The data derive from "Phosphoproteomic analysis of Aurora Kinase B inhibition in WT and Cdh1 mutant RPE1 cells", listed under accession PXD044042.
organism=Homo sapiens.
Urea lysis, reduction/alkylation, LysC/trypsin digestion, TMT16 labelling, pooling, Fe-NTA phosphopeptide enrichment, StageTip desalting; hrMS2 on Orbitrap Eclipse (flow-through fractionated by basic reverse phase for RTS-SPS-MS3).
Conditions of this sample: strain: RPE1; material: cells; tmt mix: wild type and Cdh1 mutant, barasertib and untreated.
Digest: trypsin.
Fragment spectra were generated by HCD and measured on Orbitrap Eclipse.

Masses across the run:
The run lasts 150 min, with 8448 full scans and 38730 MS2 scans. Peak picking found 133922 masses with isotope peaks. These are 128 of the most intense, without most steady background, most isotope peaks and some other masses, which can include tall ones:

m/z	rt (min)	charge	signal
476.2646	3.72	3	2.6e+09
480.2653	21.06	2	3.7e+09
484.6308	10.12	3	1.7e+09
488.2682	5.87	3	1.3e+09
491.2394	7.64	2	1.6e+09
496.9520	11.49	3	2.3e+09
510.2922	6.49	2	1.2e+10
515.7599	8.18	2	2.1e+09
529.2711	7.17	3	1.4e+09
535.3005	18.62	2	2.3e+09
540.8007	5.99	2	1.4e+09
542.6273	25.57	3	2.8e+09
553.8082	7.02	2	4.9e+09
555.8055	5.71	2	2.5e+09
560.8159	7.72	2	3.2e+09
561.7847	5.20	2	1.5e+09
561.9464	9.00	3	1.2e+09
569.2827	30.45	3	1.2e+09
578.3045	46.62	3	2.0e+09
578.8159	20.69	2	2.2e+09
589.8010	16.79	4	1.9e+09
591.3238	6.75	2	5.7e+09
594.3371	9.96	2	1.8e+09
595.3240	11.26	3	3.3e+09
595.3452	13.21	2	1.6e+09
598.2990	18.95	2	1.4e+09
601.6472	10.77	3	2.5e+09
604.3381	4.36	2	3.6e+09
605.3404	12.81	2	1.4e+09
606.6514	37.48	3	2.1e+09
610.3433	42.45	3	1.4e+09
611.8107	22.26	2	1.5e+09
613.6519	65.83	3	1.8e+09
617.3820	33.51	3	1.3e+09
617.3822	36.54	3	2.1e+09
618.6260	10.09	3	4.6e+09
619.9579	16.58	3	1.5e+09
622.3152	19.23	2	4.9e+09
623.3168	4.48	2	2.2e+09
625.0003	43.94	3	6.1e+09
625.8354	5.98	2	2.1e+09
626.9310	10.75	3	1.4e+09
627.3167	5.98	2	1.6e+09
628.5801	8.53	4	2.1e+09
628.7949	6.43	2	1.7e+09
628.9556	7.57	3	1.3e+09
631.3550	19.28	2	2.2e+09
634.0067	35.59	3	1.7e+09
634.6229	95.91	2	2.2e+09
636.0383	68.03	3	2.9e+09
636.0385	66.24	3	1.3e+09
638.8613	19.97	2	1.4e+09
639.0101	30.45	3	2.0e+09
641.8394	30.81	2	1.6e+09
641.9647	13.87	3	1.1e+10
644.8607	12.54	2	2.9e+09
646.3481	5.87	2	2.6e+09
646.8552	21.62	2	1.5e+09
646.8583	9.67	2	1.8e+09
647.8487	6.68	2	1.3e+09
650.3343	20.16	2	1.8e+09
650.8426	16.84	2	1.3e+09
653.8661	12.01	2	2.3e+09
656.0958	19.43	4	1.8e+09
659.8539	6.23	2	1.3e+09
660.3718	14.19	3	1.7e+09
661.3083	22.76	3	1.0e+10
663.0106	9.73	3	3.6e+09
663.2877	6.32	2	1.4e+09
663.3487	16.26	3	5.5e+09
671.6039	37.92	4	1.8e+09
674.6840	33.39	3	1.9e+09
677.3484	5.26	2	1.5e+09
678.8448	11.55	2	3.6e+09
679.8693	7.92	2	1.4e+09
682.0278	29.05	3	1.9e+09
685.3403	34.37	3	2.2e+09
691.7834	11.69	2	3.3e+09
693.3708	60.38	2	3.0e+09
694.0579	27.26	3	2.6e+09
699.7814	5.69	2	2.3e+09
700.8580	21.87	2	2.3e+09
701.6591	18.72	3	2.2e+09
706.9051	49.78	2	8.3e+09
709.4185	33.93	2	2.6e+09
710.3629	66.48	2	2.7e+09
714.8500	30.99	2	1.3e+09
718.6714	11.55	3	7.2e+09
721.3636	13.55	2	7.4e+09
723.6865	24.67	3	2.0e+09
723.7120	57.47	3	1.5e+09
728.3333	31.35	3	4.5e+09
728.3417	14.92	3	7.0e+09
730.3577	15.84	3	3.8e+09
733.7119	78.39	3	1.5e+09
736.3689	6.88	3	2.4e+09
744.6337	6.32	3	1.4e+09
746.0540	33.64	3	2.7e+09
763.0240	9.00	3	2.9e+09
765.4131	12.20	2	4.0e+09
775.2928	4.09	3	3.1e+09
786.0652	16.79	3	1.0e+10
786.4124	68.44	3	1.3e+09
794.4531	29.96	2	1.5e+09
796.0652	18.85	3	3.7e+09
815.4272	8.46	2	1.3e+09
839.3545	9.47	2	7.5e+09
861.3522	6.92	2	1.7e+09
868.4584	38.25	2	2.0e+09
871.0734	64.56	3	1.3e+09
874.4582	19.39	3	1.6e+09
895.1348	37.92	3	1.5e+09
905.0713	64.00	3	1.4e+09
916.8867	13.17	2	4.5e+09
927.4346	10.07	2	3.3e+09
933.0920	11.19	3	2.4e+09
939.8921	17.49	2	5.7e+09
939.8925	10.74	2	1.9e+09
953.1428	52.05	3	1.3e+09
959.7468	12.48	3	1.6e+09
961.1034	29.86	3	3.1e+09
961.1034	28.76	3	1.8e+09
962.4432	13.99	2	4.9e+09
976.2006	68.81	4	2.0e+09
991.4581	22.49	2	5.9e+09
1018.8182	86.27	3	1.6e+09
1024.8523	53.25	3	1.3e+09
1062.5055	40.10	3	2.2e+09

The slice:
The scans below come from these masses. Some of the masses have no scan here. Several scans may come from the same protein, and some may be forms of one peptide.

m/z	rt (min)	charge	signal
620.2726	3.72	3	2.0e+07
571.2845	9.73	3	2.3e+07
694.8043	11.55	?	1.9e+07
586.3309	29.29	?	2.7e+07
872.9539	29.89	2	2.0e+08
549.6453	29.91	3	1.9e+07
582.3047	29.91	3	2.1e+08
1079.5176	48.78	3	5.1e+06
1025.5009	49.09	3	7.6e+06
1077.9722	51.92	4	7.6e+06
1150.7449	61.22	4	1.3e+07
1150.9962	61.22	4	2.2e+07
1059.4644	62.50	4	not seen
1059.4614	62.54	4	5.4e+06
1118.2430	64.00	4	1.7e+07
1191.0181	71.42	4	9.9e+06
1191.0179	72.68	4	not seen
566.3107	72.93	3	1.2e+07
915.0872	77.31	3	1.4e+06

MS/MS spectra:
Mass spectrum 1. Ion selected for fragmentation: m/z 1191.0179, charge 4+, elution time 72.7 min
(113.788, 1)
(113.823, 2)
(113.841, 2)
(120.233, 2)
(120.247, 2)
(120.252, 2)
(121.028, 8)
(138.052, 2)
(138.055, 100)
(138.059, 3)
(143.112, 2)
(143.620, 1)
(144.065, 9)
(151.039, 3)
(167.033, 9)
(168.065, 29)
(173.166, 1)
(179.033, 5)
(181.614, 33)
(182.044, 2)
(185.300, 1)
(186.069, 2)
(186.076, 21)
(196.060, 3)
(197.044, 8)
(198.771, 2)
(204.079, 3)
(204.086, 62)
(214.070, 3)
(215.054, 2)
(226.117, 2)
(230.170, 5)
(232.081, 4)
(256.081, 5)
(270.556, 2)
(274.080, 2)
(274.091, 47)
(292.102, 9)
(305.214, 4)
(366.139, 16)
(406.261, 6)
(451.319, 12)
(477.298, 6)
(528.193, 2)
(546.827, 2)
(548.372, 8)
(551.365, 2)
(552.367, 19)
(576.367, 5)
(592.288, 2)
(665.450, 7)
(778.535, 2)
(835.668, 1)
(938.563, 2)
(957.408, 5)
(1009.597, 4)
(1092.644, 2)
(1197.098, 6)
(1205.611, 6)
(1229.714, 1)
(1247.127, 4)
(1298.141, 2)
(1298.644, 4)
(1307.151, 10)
Top candidate: [+304.2071]-TAVNC[+57.0215]SSDFDAC[+57.0215]LITK[+304.2071] with an N-glycan of about 2351 Da, composition not settled (prob. 90%)
Protein: CD59 glycoprotein (CD59, P13987)
Fragment ions: ox HexNAc fragment = 138.06 | ox HexNAc fragment = 144.07 | ox HexNAc-2H2O = 168.07 | ox HexNAc-H2O = 186.08 | ox HexNAc = 204.09 | intact tag = 305.21 | ox HexHexNAc = 366.14 | b1 = 406.26 | y1 = 451.32 | b2 = 477.30 | ox Hex2HexNAc = 528.19 | a3 = 548.37 | y2 = 552.37 | b3 = 576.37 | y3 = 665.45 | y4 = 778.54 | y5 = 938.56 | y6 = 1009.60 | Y0++ = 1205.61 | Y1++ = 1307.15

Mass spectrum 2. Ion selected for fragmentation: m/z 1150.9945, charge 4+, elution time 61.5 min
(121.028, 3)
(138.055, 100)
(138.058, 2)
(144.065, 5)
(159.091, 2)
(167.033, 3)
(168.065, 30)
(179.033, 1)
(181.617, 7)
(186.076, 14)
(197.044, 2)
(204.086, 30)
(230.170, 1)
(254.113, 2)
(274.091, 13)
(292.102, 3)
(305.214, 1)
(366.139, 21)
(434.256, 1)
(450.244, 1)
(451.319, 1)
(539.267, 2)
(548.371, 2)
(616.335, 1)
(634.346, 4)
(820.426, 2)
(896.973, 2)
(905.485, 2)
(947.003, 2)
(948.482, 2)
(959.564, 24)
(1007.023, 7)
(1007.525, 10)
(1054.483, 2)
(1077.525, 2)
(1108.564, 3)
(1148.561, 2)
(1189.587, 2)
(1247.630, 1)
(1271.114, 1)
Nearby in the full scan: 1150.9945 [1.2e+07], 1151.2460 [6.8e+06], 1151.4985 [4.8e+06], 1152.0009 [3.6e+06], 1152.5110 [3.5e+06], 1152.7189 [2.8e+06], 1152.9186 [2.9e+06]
Top candidate: [+304.2071]-ENTSDPSLVIAFGR plus an N-glycan near 2791 Da; its composition is open (prob. 90%)
Protein: Lysosome-associated membrane glycoprotein 1 (LAMP1, P11279)
Fragment ions: ox HexNAc fragment = 138.06 | ox HexNAc fragment = 144.07 | ox HexNAc-2H2O = 168.07 | ox HexNAc-H2O = 186.08 | ox HexNAc = 204.09 | intact tag = 305.21 | ox HexHexNAc = 366.14 | b1 = 434.26 | y4 = 450.24 | Y0++ = 905.49 | y9 = 959.56 | Y1++ = 1007.02 | Y1++ iso1 = 1007.53 | Y2++ = 1108.56 | b8 = 1148.56 | Y3++ = 1189.59 | b9 = 1247.63

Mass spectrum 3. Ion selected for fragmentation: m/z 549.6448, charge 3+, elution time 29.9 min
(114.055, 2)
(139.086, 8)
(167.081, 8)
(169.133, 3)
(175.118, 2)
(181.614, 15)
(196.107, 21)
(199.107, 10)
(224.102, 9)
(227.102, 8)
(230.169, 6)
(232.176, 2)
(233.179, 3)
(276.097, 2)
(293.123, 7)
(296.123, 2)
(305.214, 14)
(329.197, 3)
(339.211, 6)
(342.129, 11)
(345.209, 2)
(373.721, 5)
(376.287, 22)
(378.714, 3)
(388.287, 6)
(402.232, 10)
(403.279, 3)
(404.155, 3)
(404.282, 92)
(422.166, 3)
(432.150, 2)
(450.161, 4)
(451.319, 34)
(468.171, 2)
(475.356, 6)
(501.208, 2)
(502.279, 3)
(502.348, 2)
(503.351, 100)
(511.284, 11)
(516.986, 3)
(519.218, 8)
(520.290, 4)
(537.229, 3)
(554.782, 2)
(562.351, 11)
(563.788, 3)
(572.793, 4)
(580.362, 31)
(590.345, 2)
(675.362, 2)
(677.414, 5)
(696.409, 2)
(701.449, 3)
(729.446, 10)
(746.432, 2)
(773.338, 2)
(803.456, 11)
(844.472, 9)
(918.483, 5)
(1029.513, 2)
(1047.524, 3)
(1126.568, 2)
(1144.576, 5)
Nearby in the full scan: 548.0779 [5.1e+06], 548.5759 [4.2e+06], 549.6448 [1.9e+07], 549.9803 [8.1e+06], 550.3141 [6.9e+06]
Top candidate: [+304.2071]-VVPEDGS[-18.0106]PEK[+304.2071] (prob. 90%)
Protein: A-kinase anchor protein 17A (AKAP17A, Q02040)
Fragment ions: int S[-18.0106]P-CO = 139.09 | int S[-18.0106]P = 167.08 | int PE-CO = 199.11 | int GS[-18.0106]P = 224.10 | int PE = 227.10 | int S[-18.0106]PE = 296.12 | intact tag = 305.21 | y3++ = 339.21 | int PED = 342.13 | y4++ = 373.72 | a1 = 376.29 | y5++ = 402.23 | b1 = 404.28 | y1 = 451.32 | int PEDGS[-18.0106] = 468.17 | a2 = 475.36 | b2 = 503.35 | y2-H2O = 562.35 | y8-H2O++ = 563.79 | y8++ = 572.79 | y2 = 580.36 | y3 = 677.41 | a4 = 701.45 | b4 = 729.45 | y4 = 746.43 | y5 = 803.46 | b5 = 844.47 | y6 = 918.48 | y7-H2O = 1029.51 | y7 = 1047.52 | y8-H2O = 1126.57 | y8 = 1144.58

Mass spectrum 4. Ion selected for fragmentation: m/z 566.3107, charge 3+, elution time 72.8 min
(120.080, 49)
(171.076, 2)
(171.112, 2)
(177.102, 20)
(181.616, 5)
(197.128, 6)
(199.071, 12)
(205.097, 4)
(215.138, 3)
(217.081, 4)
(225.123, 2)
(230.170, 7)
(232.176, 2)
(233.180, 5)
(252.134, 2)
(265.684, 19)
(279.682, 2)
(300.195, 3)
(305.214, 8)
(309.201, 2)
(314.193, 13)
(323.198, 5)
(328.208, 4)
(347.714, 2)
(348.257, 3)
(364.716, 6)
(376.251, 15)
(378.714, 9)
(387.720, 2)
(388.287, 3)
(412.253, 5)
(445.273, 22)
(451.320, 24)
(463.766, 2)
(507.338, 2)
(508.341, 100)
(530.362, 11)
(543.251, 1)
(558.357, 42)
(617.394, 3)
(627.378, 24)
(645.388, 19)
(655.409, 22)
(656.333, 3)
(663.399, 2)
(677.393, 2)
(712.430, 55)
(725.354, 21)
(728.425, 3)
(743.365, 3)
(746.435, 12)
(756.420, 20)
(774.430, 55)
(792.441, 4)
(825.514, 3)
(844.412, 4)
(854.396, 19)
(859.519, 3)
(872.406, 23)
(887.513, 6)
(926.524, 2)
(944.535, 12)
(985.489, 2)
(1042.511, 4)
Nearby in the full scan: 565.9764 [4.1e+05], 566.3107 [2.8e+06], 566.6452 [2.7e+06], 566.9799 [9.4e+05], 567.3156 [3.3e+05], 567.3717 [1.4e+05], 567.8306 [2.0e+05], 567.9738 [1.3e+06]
Top candidate: [+304.2071]-AS[+79.9663]LSEIGFGK[+304.2071] (prob. 99%)
Protein: Cyclin-dependent kinase 17 (CDK17, Q00537)
Fragment ions: Imm-F = 120.08 | int IG = 171.11 | int GF-CO = 177.10 | int SE-H2O = 199.07 | int GF = 205.10 | int SE = 217.08 | intact tag = 305.21 | y3++ = 328.21 | a1 = 348.26 | b1 = 376.25 | b2-H3PO4 = 445.27 | y1 = 451.32 | y2 = 508.34 | b2 = 543.25 | b3-H3PO4 = 558.36 | b4-H3PO4 = 645.39 | y3 = 655.41 | b3 = 656.33 | y4 = 712.43 | b4-H2O = 725.35 | b4 = 743.37 | b5-H3PO4 = 774.43 | y5 = 825.51 | a5 = 844.41 | b5-H2O = 854.40 | b5 = 872.41 | b6-H3PO4 = 887.51 | b7-H3PO4 = 944.54 | b6 = 985.49 | b7 = 1042.51

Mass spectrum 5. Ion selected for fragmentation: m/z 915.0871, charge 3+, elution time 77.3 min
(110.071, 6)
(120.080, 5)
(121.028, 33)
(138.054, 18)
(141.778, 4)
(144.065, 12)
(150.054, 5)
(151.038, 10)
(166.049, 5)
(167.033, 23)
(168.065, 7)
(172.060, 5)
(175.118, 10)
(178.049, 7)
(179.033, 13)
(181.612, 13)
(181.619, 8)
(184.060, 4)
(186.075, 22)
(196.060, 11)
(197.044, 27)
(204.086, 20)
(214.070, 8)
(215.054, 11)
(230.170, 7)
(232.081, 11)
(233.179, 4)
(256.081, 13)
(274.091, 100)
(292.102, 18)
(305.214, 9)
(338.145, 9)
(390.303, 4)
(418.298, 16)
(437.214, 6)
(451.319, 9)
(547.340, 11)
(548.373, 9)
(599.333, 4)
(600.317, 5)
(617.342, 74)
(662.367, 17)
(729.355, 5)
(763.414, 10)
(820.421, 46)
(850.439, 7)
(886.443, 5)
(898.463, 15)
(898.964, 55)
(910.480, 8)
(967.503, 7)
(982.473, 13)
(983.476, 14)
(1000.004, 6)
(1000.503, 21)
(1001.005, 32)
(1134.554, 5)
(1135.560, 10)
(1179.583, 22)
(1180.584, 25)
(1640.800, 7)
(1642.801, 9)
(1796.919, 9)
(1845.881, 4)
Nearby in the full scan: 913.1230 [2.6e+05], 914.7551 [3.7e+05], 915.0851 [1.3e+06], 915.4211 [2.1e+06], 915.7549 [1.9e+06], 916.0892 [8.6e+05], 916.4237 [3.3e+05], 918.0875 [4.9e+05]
Top candidate: [+304.2071]-LEDTFGPDPTMIR with O-linked sugar of composition HexNAc1Hex1NeuAc2 (+947.323 Da); the site is not settled (prob. 90%)
Protein: CCN family member 2 (CCN2, P29279)
Fragment ions: Imm-F = 120.08 | ox HexNAc fragment = 138.05 | ox HexNAc fragment = 144.07 | ox HexNAc-2H2O = 168.07 | y1 = 175.12 | ox HexNAc-H2O = 186.08 | ox HexNAc = 204.09 | ox NeuAc-H2O = 274.09 | ox NeuAc = 292.10 | intact tag = 305.21 | a1 = 390.30 | b1 = 418.30 | b2 = 547.34 | y5-H2O = 599.33 | y5-NH3 = 600.32 | y5 = 617.34 | b3 = 662.37 | b4 = 763.41 | y8 = 886.44 | Y0++ = 898.46 | b5 = 910.48 | b6 = 967.50 | Y1++ = 1000.00 | y10 = 1134.55 | b8 = 1179.58 | b8 iso1 = 1180.58

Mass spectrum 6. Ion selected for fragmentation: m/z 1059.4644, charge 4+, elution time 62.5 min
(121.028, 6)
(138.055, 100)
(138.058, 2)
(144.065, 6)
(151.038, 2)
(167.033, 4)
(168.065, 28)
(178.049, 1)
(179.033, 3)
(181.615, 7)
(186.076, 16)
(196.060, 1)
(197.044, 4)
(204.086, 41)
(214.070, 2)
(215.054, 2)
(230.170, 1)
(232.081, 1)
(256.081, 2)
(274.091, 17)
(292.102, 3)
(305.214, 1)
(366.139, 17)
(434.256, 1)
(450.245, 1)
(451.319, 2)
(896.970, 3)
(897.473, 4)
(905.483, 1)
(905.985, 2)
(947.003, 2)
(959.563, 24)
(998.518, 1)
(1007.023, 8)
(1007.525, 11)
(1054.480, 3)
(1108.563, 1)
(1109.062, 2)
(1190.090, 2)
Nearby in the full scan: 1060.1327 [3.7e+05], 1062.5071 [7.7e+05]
Top candidate: [+304.2071]-ENTSDPSLVIAFGR carrying about 2425 Da of N-glycan of unsettled composition (prob. 90%)
Protein: Lysosome-associated membrane glycoprotein 1 (LAMP1, P11279)
Fragment ions: ox HexNAc fragment = 138.06 | ox HexNAc fragment = 144.07 | ox HexNAc-2H2O = 168.07 | ox HexNAc-H2O = 186.08 | ox HexNAc = 204.09 | ox NeuAc-H2O = 274.09 | ox NeuAc = 292.10 | intact tag = 305.21 | ox HexHexNAc = 366.14 | b1 = 434.26 | y4 = 450.25 | Y0++ = 905.48 | Y0++ iso1 = 905.99 | y9 = 959.56 | Y1++ = 1007.02 | Y1++ iso1 = 1007.53 | Y2++ = 1108.56 | Y2++ iso1 = 1109.06

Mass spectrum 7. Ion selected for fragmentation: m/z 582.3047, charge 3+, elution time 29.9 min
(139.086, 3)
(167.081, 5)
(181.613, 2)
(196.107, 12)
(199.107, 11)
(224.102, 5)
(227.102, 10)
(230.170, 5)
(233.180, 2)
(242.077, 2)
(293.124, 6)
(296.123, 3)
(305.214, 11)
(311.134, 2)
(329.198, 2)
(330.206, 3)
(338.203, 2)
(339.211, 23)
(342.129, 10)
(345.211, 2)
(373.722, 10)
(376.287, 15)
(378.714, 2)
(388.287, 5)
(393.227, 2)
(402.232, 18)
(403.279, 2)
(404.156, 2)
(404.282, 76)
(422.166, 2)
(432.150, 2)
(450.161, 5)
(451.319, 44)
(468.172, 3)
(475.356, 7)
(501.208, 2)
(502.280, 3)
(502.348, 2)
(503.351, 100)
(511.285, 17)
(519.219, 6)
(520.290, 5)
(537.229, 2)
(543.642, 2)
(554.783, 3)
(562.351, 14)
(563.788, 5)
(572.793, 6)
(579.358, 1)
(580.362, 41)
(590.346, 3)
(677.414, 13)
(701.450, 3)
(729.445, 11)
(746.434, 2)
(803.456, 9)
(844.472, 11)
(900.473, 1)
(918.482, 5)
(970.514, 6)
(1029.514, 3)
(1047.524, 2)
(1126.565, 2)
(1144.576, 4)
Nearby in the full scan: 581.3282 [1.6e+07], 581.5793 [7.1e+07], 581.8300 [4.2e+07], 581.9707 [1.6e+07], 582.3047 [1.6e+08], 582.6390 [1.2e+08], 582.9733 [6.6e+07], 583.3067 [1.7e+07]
Relative to scan 3, the neutral mass is about 97.98 Da heavier. Recurring here: scan 3's b1, b2, b4, b5, y1, y2, y3 and y3++.
Top candidate: [+304.2071]-VVPEDGS[+79.9663]PEK[+304.2071] (prob. 99%)
Protein: A-kinase anchor protein 17A (AKAP17A, Q02040)
Fragment ions: int PE-CO = 199.11 | int PE = 227.10 | intact tag = 305.21 | y3-H2O++ = 330.21 | y3++ = 339.21 | int PED = 342.13 | y4-H3PO4++ = 373.72 | a1 = 376.29 | y5-H3PO4++ = 402.23 | b1 = 404.28 | y1 = 451.32 | a2 = 475.36 | b2 = 503.35 | y2-H2O = 562.35 | y8-H3PO4++ = 572.79 | y2 = 580.36 | y3 = 677.41 | a4 = 701.45 | b4 = 729.45 | y4-H3PO4 = 746.43 | y5-H3PO4 = 803.46 | b5 = 844.47 | y6-H3PO4 = 918.48 | b7-H3PO4 = 970.51 | y7-H3PO4 = 1047.52 | y8-H3PO4 = 1144.58

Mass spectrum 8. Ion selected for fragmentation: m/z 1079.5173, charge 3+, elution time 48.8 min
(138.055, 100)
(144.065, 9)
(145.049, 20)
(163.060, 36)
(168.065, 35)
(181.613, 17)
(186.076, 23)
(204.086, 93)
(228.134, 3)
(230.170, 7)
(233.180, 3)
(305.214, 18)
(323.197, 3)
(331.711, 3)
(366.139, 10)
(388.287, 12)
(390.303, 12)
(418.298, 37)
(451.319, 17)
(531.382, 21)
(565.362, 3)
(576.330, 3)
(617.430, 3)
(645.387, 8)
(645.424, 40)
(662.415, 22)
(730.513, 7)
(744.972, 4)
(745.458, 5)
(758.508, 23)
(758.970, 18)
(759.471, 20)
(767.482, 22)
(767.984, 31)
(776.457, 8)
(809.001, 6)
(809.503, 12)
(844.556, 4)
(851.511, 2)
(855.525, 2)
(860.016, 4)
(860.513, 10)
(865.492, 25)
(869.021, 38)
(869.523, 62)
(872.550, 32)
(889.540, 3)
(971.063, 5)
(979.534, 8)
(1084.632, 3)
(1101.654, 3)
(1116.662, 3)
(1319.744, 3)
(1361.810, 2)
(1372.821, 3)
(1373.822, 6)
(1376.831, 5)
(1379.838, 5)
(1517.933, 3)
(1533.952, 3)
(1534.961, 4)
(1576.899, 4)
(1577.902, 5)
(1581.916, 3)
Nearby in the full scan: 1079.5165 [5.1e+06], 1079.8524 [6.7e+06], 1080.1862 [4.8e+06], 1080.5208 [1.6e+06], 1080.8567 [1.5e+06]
Top candidate: [+304.2071]-LLNINPN[+1702.5813]K[+304.2071] (prob. 90%)
Protein: Lysosome-associated membrane glycoprotein 1 (LAMP1, P11279)
Fragment ions: ox HexNAc fragment = 138.06 | ox HexNAc fragment = 144.07 | ox HexNAc-2H2O = 168.07 | ox HexNAc-H2O = 186.08 | ox HexNAc = 204.09 | int LN = 228.13 | intact tag = 305.21 | y3-NH3++ = 323.20 | y3++ = 331.71 | ox HexHexNAc = 366.14 | a1 = 390.30 | b1 = 418.30 | y1 = 451.32 | b2 = 531.38 | y2 = 565.36 | a3 = 617.43 | y3-NH3 = 645.39 | b3 = 645.42 | y3 = 662.42 | a4 = 730.51 | b4 = 758.51 | Y0++ = 767.48 | Y0++ iso1 = 767.98 | y4 = 776.46 | a5 = 844.56 | b5-NH3 = 855.53 | Y1++ = 869.02 | Y1++ iso1 = 869.52 | b5 = 872.55 | y5 = 889.54 | y7 = 1116.66 | Y0 = 1533.95 | Y0 iso1 = 1534.96

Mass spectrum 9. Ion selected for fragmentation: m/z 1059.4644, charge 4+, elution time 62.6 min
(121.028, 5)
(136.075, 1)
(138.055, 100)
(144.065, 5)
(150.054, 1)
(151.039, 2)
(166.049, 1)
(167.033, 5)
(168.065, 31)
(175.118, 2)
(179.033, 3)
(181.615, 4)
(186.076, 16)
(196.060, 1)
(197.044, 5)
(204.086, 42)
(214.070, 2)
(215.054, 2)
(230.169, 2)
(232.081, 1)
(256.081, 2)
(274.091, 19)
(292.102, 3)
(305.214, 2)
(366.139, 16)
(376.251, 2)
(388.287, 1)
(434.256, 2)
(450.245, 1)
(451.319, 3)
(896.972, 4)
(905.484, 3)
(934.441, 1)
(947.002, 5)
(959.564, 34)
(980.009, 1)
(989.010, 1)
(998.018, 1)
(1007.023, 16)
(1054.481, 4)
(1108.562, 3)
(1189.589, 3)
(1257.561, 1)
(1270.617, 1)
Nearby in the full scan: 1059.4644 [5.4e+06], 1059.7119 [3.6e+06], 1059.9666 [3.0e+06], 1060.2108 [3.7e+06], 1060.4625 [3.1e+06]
Top candidate: [+304.2071]-ENTSDPSLVIAFGR carrying about 2425 Da of N-glycan of unsettled composition (prob. 90%)
Protein: Lysosome-associated membrane glycoprotein 1 (LAMP1, P11279)
Fragment ions: ox HexNAc fragment = 138.06 | ox HexNAc fragment = 144.07 | ox HexNAc-2H2O = 168.07 | y1 = 175.12 | ox HexNAc-H2O = 186.08 | ox HexNAc = 204.09 | ox NeuAc-H2O = 274.09 | ox NeuAc = 292.10 | intact tag = 305.21 | ox HexHexNAc = 366.14 | b1 = 434.26 | y4 = 450.25 | Y0++ = 905.48 | y9 = 959.56 | Y1++ = 1007.02 | Y2++ = 1108.56 | Y3++ = 1189.59 | Y4++ = 1270.62

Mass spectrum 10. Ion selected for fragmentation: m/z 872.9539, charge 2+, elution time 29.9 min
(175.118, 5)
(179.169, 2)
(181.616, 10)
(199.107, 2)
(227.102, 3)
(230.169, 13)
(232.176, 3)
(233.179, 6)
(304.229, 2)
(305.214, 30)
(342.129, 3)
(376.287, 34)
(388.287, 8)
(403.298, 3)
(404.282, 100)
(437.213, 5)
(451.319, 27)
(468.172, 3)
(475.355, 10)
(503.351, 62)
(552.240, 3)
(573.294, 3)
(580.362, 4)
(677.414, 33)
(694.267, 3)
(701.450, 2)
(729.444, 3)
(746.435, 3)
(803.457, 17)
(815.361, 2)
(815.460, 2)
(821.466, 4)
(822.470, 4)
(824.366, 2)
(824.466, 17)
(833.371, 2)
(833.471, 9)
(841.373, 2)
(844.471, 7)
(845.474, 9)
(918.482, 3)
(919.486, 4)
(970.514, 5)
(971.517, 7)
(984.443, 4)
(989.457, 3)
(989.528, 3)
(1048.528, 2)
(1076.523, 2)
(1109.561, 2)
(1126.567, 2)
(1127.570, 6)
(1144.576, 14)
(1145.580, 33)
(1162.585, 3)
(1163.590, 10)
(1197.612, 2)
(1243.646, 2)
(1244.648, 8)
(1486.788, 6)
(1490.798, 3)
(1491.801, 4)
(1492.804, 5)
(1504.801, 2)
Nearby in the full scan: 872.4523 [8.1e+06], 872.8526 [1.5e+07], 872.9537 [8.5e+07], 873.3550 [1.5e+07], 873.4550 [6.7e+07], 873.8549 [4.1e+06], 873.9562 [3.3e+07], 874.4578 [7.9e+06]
The same neutral mass as scan 7, in a different charge state and at about the same time. Shared peaks include that scan's b1, b2, b4, b5, y1, y2 and y3.
Top candidate: [+304.2071]-VVPEDGS[+79.9663]PEK[+304.2071] (prob. 99%)
Protein: A-kinase anchor protein 17A (AKAP17A, Q02040)
Fragment ions: int PE-CO = 199.11 | int PE = 227.10 | intact tag = 305.21 | int PED = 342.13 | a1 = 376.29 | b1 = 404.28 | y1 = 451.32 | a2 = 475.36 | b2 = 503.35 | y2 = 580.36 | y3 = 677.41 | a4 = 701.45 | b4 = 729.44 | y4-H3PO4 = 746.44 | y5-H3PO4 = 803.46 | b5 = 844.47 | y6-H3PO4 = 918.48 | y6-H3PO4 iso1 = 919.49 | b7-H3PO4 = 970.51 | y8-H3PO4 = 1144.58 | y9-H3PO4 = 1243.65

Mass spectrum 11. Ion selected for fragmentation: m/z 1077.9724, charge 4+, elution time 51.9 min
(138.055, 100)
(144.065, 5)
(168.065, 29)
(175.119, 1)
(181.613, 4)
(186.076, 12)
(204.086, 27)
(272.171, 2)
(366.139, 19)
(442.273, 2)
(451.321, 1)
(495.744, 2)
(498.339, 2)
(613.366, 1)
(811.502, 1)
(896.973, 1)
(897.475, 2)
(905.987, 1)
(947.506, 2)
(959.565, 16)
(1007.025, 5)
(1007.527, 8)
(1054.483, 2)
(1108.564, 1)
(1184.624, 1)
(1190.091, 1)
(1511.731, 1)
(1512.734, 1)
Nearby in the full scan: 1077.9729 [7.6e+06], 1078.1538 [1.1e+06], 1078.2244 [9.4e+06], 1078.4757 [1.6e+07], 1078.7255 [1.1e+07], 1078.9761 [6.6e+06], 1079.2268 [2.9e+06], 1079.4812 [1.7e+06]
Top candidate: unknown

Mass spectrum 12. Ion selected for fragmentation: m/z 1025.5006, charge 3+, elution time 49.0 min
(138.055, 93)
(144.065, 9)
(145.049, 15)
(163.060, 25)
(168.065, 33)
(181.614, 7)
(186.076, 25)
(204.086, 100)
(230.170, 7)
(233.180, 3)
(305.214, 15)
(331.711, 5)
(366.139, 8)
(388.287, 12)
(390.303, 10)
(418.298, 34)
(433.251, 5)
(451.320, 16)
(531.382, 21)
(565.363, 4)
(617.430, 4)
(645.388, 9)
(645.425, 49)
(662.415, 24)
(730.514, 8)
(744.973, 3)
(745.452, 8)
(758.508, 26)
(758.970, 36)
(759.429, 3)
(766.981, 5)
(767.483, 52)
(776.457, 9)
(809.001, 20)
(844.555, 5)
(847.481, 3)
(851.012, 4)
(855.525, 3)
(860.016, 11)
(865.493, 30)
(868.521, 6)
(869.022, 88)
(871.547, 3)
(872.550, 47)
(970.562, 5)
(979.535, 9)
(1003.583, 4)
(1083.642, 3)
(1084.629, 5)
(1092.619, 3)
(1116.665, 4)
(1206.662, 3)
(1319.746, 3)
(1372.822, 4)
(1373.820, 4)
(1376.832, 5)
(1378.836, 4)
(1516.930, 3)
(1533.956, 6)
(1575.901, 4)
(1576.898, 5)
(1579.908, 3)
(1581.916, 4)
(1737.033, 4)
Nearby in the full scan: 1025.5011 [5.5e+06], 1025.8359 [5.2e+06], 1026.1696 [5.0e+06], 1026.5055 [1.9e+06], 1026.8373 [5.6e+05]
Top candidate: [+304.2071]-LLNINPN[+1540.5285]K[+304.2071] (prob. 90%)
Protein: Lysosome-associated membrane glycoprotein 1 (LAMP1, P11279)
Fragment ions: ox HexNAc fragment = 138.06 | ox HexNAc fragment = 144.07 | ox HexNAc-2H2O = 168.07 | ox HexNAc-H2O = 186.08 | ox HexNAc = 204.09 | intact tag = 305.21 | y3++ = 331.71 | ox HexHexNAc = 366.14 | a1 = 390.30 | b1 = 418.30 | y1 = 451.32 | b2 = 531.38 | y2 = 565.36 | a3 = 617.43 | y3-NH3 = 645.39 | b3 = 645.43 | y3 = 662.42 | a4 = 730.51 | b4 = 758.51 | y4-NH3 = 759.43 | Y0++ = 767.48 | y4 = 776.46 | a5 = 844.56 | b5-NH3 = 855.53 | Y1++ = 869.02 | b5 = 872.55 | Y2++ = 970.56 | y6 = 1003.58 | b7 = 1083.64 | y7 = 1116.67 | Y0 = 1533.96 | Y1 = 1737.03

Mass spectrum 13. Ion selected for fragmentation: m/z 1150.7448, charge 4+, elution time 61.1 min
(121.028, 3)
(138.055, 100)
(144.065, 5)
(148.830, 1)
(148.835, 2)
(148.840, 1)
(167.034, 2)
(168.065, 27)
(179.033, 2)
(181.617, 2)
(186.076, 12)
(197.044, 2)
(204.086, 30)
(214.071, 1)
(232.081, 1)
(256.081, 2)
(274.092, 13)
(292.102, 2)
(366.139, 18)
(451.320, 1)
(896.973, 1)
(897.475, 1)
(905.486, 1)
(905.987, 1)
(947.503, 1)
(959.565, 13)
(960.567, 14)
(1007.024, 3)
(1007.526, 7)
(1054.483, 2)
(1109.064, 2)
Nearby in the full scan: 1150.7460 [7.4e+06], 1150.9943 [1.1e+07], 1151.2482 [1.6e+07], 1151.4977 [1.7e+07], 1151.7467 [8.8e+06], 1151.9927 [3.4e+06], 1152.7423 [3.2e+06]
Top candidate: no reliable match

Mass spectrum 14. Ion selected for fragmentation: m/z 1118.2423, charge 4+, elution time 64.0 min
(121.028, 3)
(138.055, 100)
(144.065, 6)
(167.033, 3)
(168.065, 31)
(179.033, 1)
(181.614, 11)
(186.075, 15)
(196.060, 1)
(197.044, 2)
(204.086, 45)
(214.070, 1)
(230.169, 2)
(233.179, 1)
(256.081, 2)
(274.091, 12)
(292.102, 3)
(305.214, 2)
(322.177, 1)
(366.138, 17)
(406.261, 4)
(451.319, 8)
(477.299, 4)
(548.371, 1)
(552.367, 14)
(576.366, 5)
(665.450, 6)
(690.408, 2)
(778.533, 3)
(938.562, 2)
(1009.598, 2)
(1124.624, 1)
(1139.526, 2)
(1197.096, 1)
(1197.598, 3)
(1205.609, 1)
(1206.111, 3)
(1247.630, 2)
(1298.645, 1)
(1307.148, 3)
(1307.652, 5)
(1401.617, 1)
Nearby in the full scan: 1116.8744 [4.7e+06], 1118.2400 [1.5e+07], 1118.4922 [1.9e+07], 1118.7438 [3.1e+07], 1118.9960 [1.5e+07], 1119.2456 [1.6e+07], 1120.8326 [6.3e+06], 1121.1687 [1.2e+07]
Top candidate: [+304.2071]-TAVNC[+57.0215]SSDFDAC[+57.0215]LITK[+304.2071] plus an N-glycan near 2060 Da; its composition is open (prob. 90%)
Protein: CD59 glycoprotein (CD59, P13987)
Fragment ions: ox HexNAc fragment = 138.06 | ox HexNAc fragment = 144.07 | ox HexNAc-2H2O = 168.07 | ox HexNAc-H2O = 186.08 | ox HexNAc = 204.09 | ox NeuAc-H2O = 274.09 | ox NeuAc = 292.10 | intact tag = 305.21 | ox HexHexNAc = 366.14 | b1 = 406.26 | y1 = 451.32 | b2 = 477.30 | a3 = 548.37 | y2 = 552.37 | b3 = 576.37 | y3 = 665.45 | b4 = 690.41 | y4 = 778.53 | y5 = 938.56 | y6 = 1009.60 | y7 = 1124.62 | b8 = 1139.53 | Y0++ = 1205.61 | Y0++ iso1 = 1206.11 | Y1++ = 1307.15 | Y1++ iso1 = 1307.65 | b10 = 1401.62

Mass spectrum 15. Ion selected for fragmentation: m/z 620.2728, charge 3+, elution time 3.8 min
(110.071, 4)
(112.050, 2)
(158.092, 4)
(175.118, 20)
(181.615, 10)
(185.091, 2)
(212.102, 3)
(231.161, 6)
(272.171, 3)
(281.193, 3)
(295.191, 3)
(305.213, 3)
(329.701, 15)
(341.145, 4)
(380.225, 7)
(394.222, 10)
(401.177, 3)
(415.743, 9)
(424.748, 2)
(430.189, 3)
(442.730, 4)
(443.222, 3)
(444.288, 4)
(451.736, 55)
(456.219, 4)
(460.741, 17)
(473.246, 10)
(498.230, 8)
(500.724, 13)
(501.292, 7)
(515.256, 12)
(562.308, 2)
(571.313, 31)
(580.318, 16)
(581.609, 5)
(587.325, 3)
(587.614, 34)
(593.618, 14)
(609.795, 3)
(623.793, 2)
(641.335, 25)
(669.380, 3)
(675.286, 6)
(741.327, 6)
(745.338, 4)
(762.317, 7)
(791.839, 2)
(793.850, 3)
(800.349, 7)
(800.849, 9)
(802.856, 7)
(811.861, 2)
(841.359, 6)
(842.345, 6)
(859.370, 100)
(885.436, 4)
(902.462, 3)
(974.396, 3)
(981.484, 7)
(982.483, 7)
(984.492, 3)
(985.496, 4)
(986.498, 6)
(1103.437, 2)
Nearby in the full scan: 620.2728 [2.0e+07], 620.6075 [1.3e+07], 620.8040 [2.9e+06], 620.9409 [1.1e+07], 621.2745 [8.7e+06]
Top candidate: [+304.2071]-RQS[+79.9663]EDPSC[+57.0215]PNER (prob. 99%)
Protein: Anoctamin-6 (ANO6, Q4KMQ2)
Fragment ions: y1-NH3 = 158.09 | y1 = 175.12 | int PS = 185.09 | int PN = 212.10 | b1++ = 231.16 | b2++ = 295.19 | intact tag = 305.21 | b3-H3PO4++ = 329.70 | int PNE = 341.15 | b4-H3PO4++ = 394.22 | y3-NH3 = 401.18 | y7++ = 430.19 | b5-H3PO4++ = 451.74 | y4-NH3 = 498.23 | b5++ = 500.72 | y4 = 515.26 | prec-H3PO4+++ = 587.61 | b8-H3PO4++ = 623.79 | y5 = 675.29 | y6 = 762.32 | y7-H2O = 841.36 | y7-NH3 = 842.35 | y7 = 859.37 | b5-H3PO4 = 902.46 | y8 = 974.40 | y9 = 1103.44

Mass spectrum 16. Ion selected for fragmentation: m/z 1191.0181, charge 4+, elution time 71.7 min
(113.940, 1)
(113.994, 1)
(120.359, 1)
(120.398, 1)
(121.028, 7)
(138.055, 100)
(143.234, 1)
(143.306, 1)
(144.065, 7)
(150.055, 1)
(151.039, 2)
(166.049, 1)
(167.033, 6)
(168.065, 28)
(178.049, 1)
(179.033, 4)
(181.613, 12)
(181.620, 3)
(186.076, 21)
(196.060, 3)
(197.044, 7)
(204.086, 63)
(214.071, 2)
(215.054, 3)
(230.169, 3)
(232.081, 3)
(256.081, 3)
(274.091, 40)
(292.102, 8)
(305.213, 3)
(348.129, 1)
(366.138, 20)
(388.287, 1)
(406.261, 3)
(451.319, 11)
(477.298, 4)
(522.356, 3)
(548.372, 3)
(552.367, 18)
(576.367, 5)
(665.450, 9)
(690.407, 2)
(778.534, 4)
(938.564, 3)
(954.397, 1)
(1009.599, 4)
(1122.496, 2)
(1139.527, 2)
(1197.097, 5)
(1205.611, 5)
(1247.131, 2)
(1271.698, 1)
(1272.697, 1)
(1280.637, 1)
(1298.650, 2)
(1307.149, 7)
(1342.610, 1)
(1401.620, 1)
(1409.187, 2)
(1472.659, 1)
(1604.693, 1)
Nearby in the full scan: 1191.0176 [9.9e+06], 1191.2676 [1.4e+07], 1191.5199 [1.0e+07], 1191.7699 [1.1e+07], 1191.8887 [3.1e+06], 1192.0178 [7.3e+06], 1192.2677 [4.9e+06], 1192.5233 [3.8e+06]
Top candidate: [+304.2071]-TAVNC[+57.0215]SSDFDAC[+57.0215]LITK[+304.2071] carrying about 2351 Da of N-glycan of unsettled composition (prob. 90%)
Protein: CD59 glycoprotein (CD59, P13987)
Fragment ions: ox HexNAc fragment = 138.06 | ox HexNAc fragment = 144.07 | ox HexNAc-2H2O = 168.07 | ox HexNAc-H2O = 186.08 | ox HexNAc = 204.09 | intact tag = 305.21 | ox HexHexNAc = 366.14 | b1 = 406.26 | y1 = 451.32 | b2 = 477.30 | a3 = 548.37 | y2 = 552.37 | b3 = 576.37 | y3 = 665.45 | b4 = 690.41 | y4 = 778.53 | y5 = 938.56 | y6 = 1009.60 | b8-NH3 = 1122.50 | b8 = 1139.53 | Y0++ = 1205.61 | y8 = 1271.70 | y8 iso1 = 1272.70 | Y1++ = 1307.15 | b10 = 1401.62 | b11 = 1472.66

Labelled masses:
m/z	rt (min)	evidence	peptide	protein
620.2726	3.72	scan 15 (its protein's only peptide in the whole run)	[+304.2071]-RQS[+79.9663]EDPSC[+57.0215]PNER	ANO6 (rests on one peptide)
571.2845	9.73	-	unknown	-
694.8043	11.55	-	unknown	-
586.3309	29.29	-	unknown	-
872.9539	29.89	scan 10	[+304.2071]-VVPEDGS[+79.9663]PEK[+304.2071]	AKAP17A
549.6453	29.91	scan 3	[+304.2071]-VVPEDGS[-18.0106]PEK[+304.2071]	AKAP17A
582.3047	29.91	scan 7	[+304.2071]-VVPEDGS[+79.9663]PEK[+304.2071]	AKAP17A
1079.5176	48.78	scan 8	[+304.2071]-LLNINPN[+1702.5813]K[+304.2071]	LAMP1
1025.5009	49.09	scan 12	[+304.2071]-LLNINPN[+1540.5285]K[+304.2071]	LAMP1
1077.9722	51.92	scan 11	unknown	-
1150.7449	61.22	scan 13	unknown	-
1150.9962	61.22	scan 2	[+304.2071]-ENTSDPSLVIAFGR plus an N-glycan near 2791 Da; its composition is open	LAMP1
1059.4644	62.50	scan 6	[+304.2071]-ENTSDPSLVIAFGR plus an N-glycan near 2425 Da; its composition is open	LAMP1
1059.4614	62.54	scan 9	[+304.2071]-ENTSDPSLVIAFGR plus an N-glycan near 2425 Da; its composition is open	LAMP1
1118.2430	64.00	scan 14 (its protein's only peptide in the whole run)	[+304.2071]-TAVNC[+57.0215]SSDFDAC[+57.0215]LITK[+304.2071] with an N-glycan of about 2060 Da, composition not settled	CD59 (rests on one peptide)
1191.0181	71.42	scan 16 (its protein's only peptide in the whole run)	[+304.2071]-TAVNC[+57.0215]SSDFDAC[+57.0215]LITK[+304.2071] with an N-glycan of about 2351 Da, composition not settled	CD59 (rests on one peptide)
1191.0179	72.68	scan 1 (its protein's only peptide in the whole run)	[+304.2071]-TAVNC[+57.0215]SSDFDAC[+57.0215]LITK[+304.2071] plus an N-glycan near 2351 Da; its composition is open	CD59 (rests on one peptide)
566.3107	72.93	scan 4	[+304.2071]-AS[+79.9663]LSEIGFGK[+304.2071]	CDK17
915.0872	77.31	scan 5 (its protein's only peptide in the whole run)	[+304.2071]-LEDTFGPDPTMIR and O-linked sugar of composition HexNAc1Hex1NeuAc2 (+947.323 Da), position not fixed by the fragments	CCN2 (rests on one peptide)

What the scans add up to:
- Scans 2, 6, 8, 9 and 12: 2 peptides of Lysosome-associated membrane glycoprotein 1 (LAMP1, P11279). These scans cover residues 83-96 and 255-262 of its 417 residues.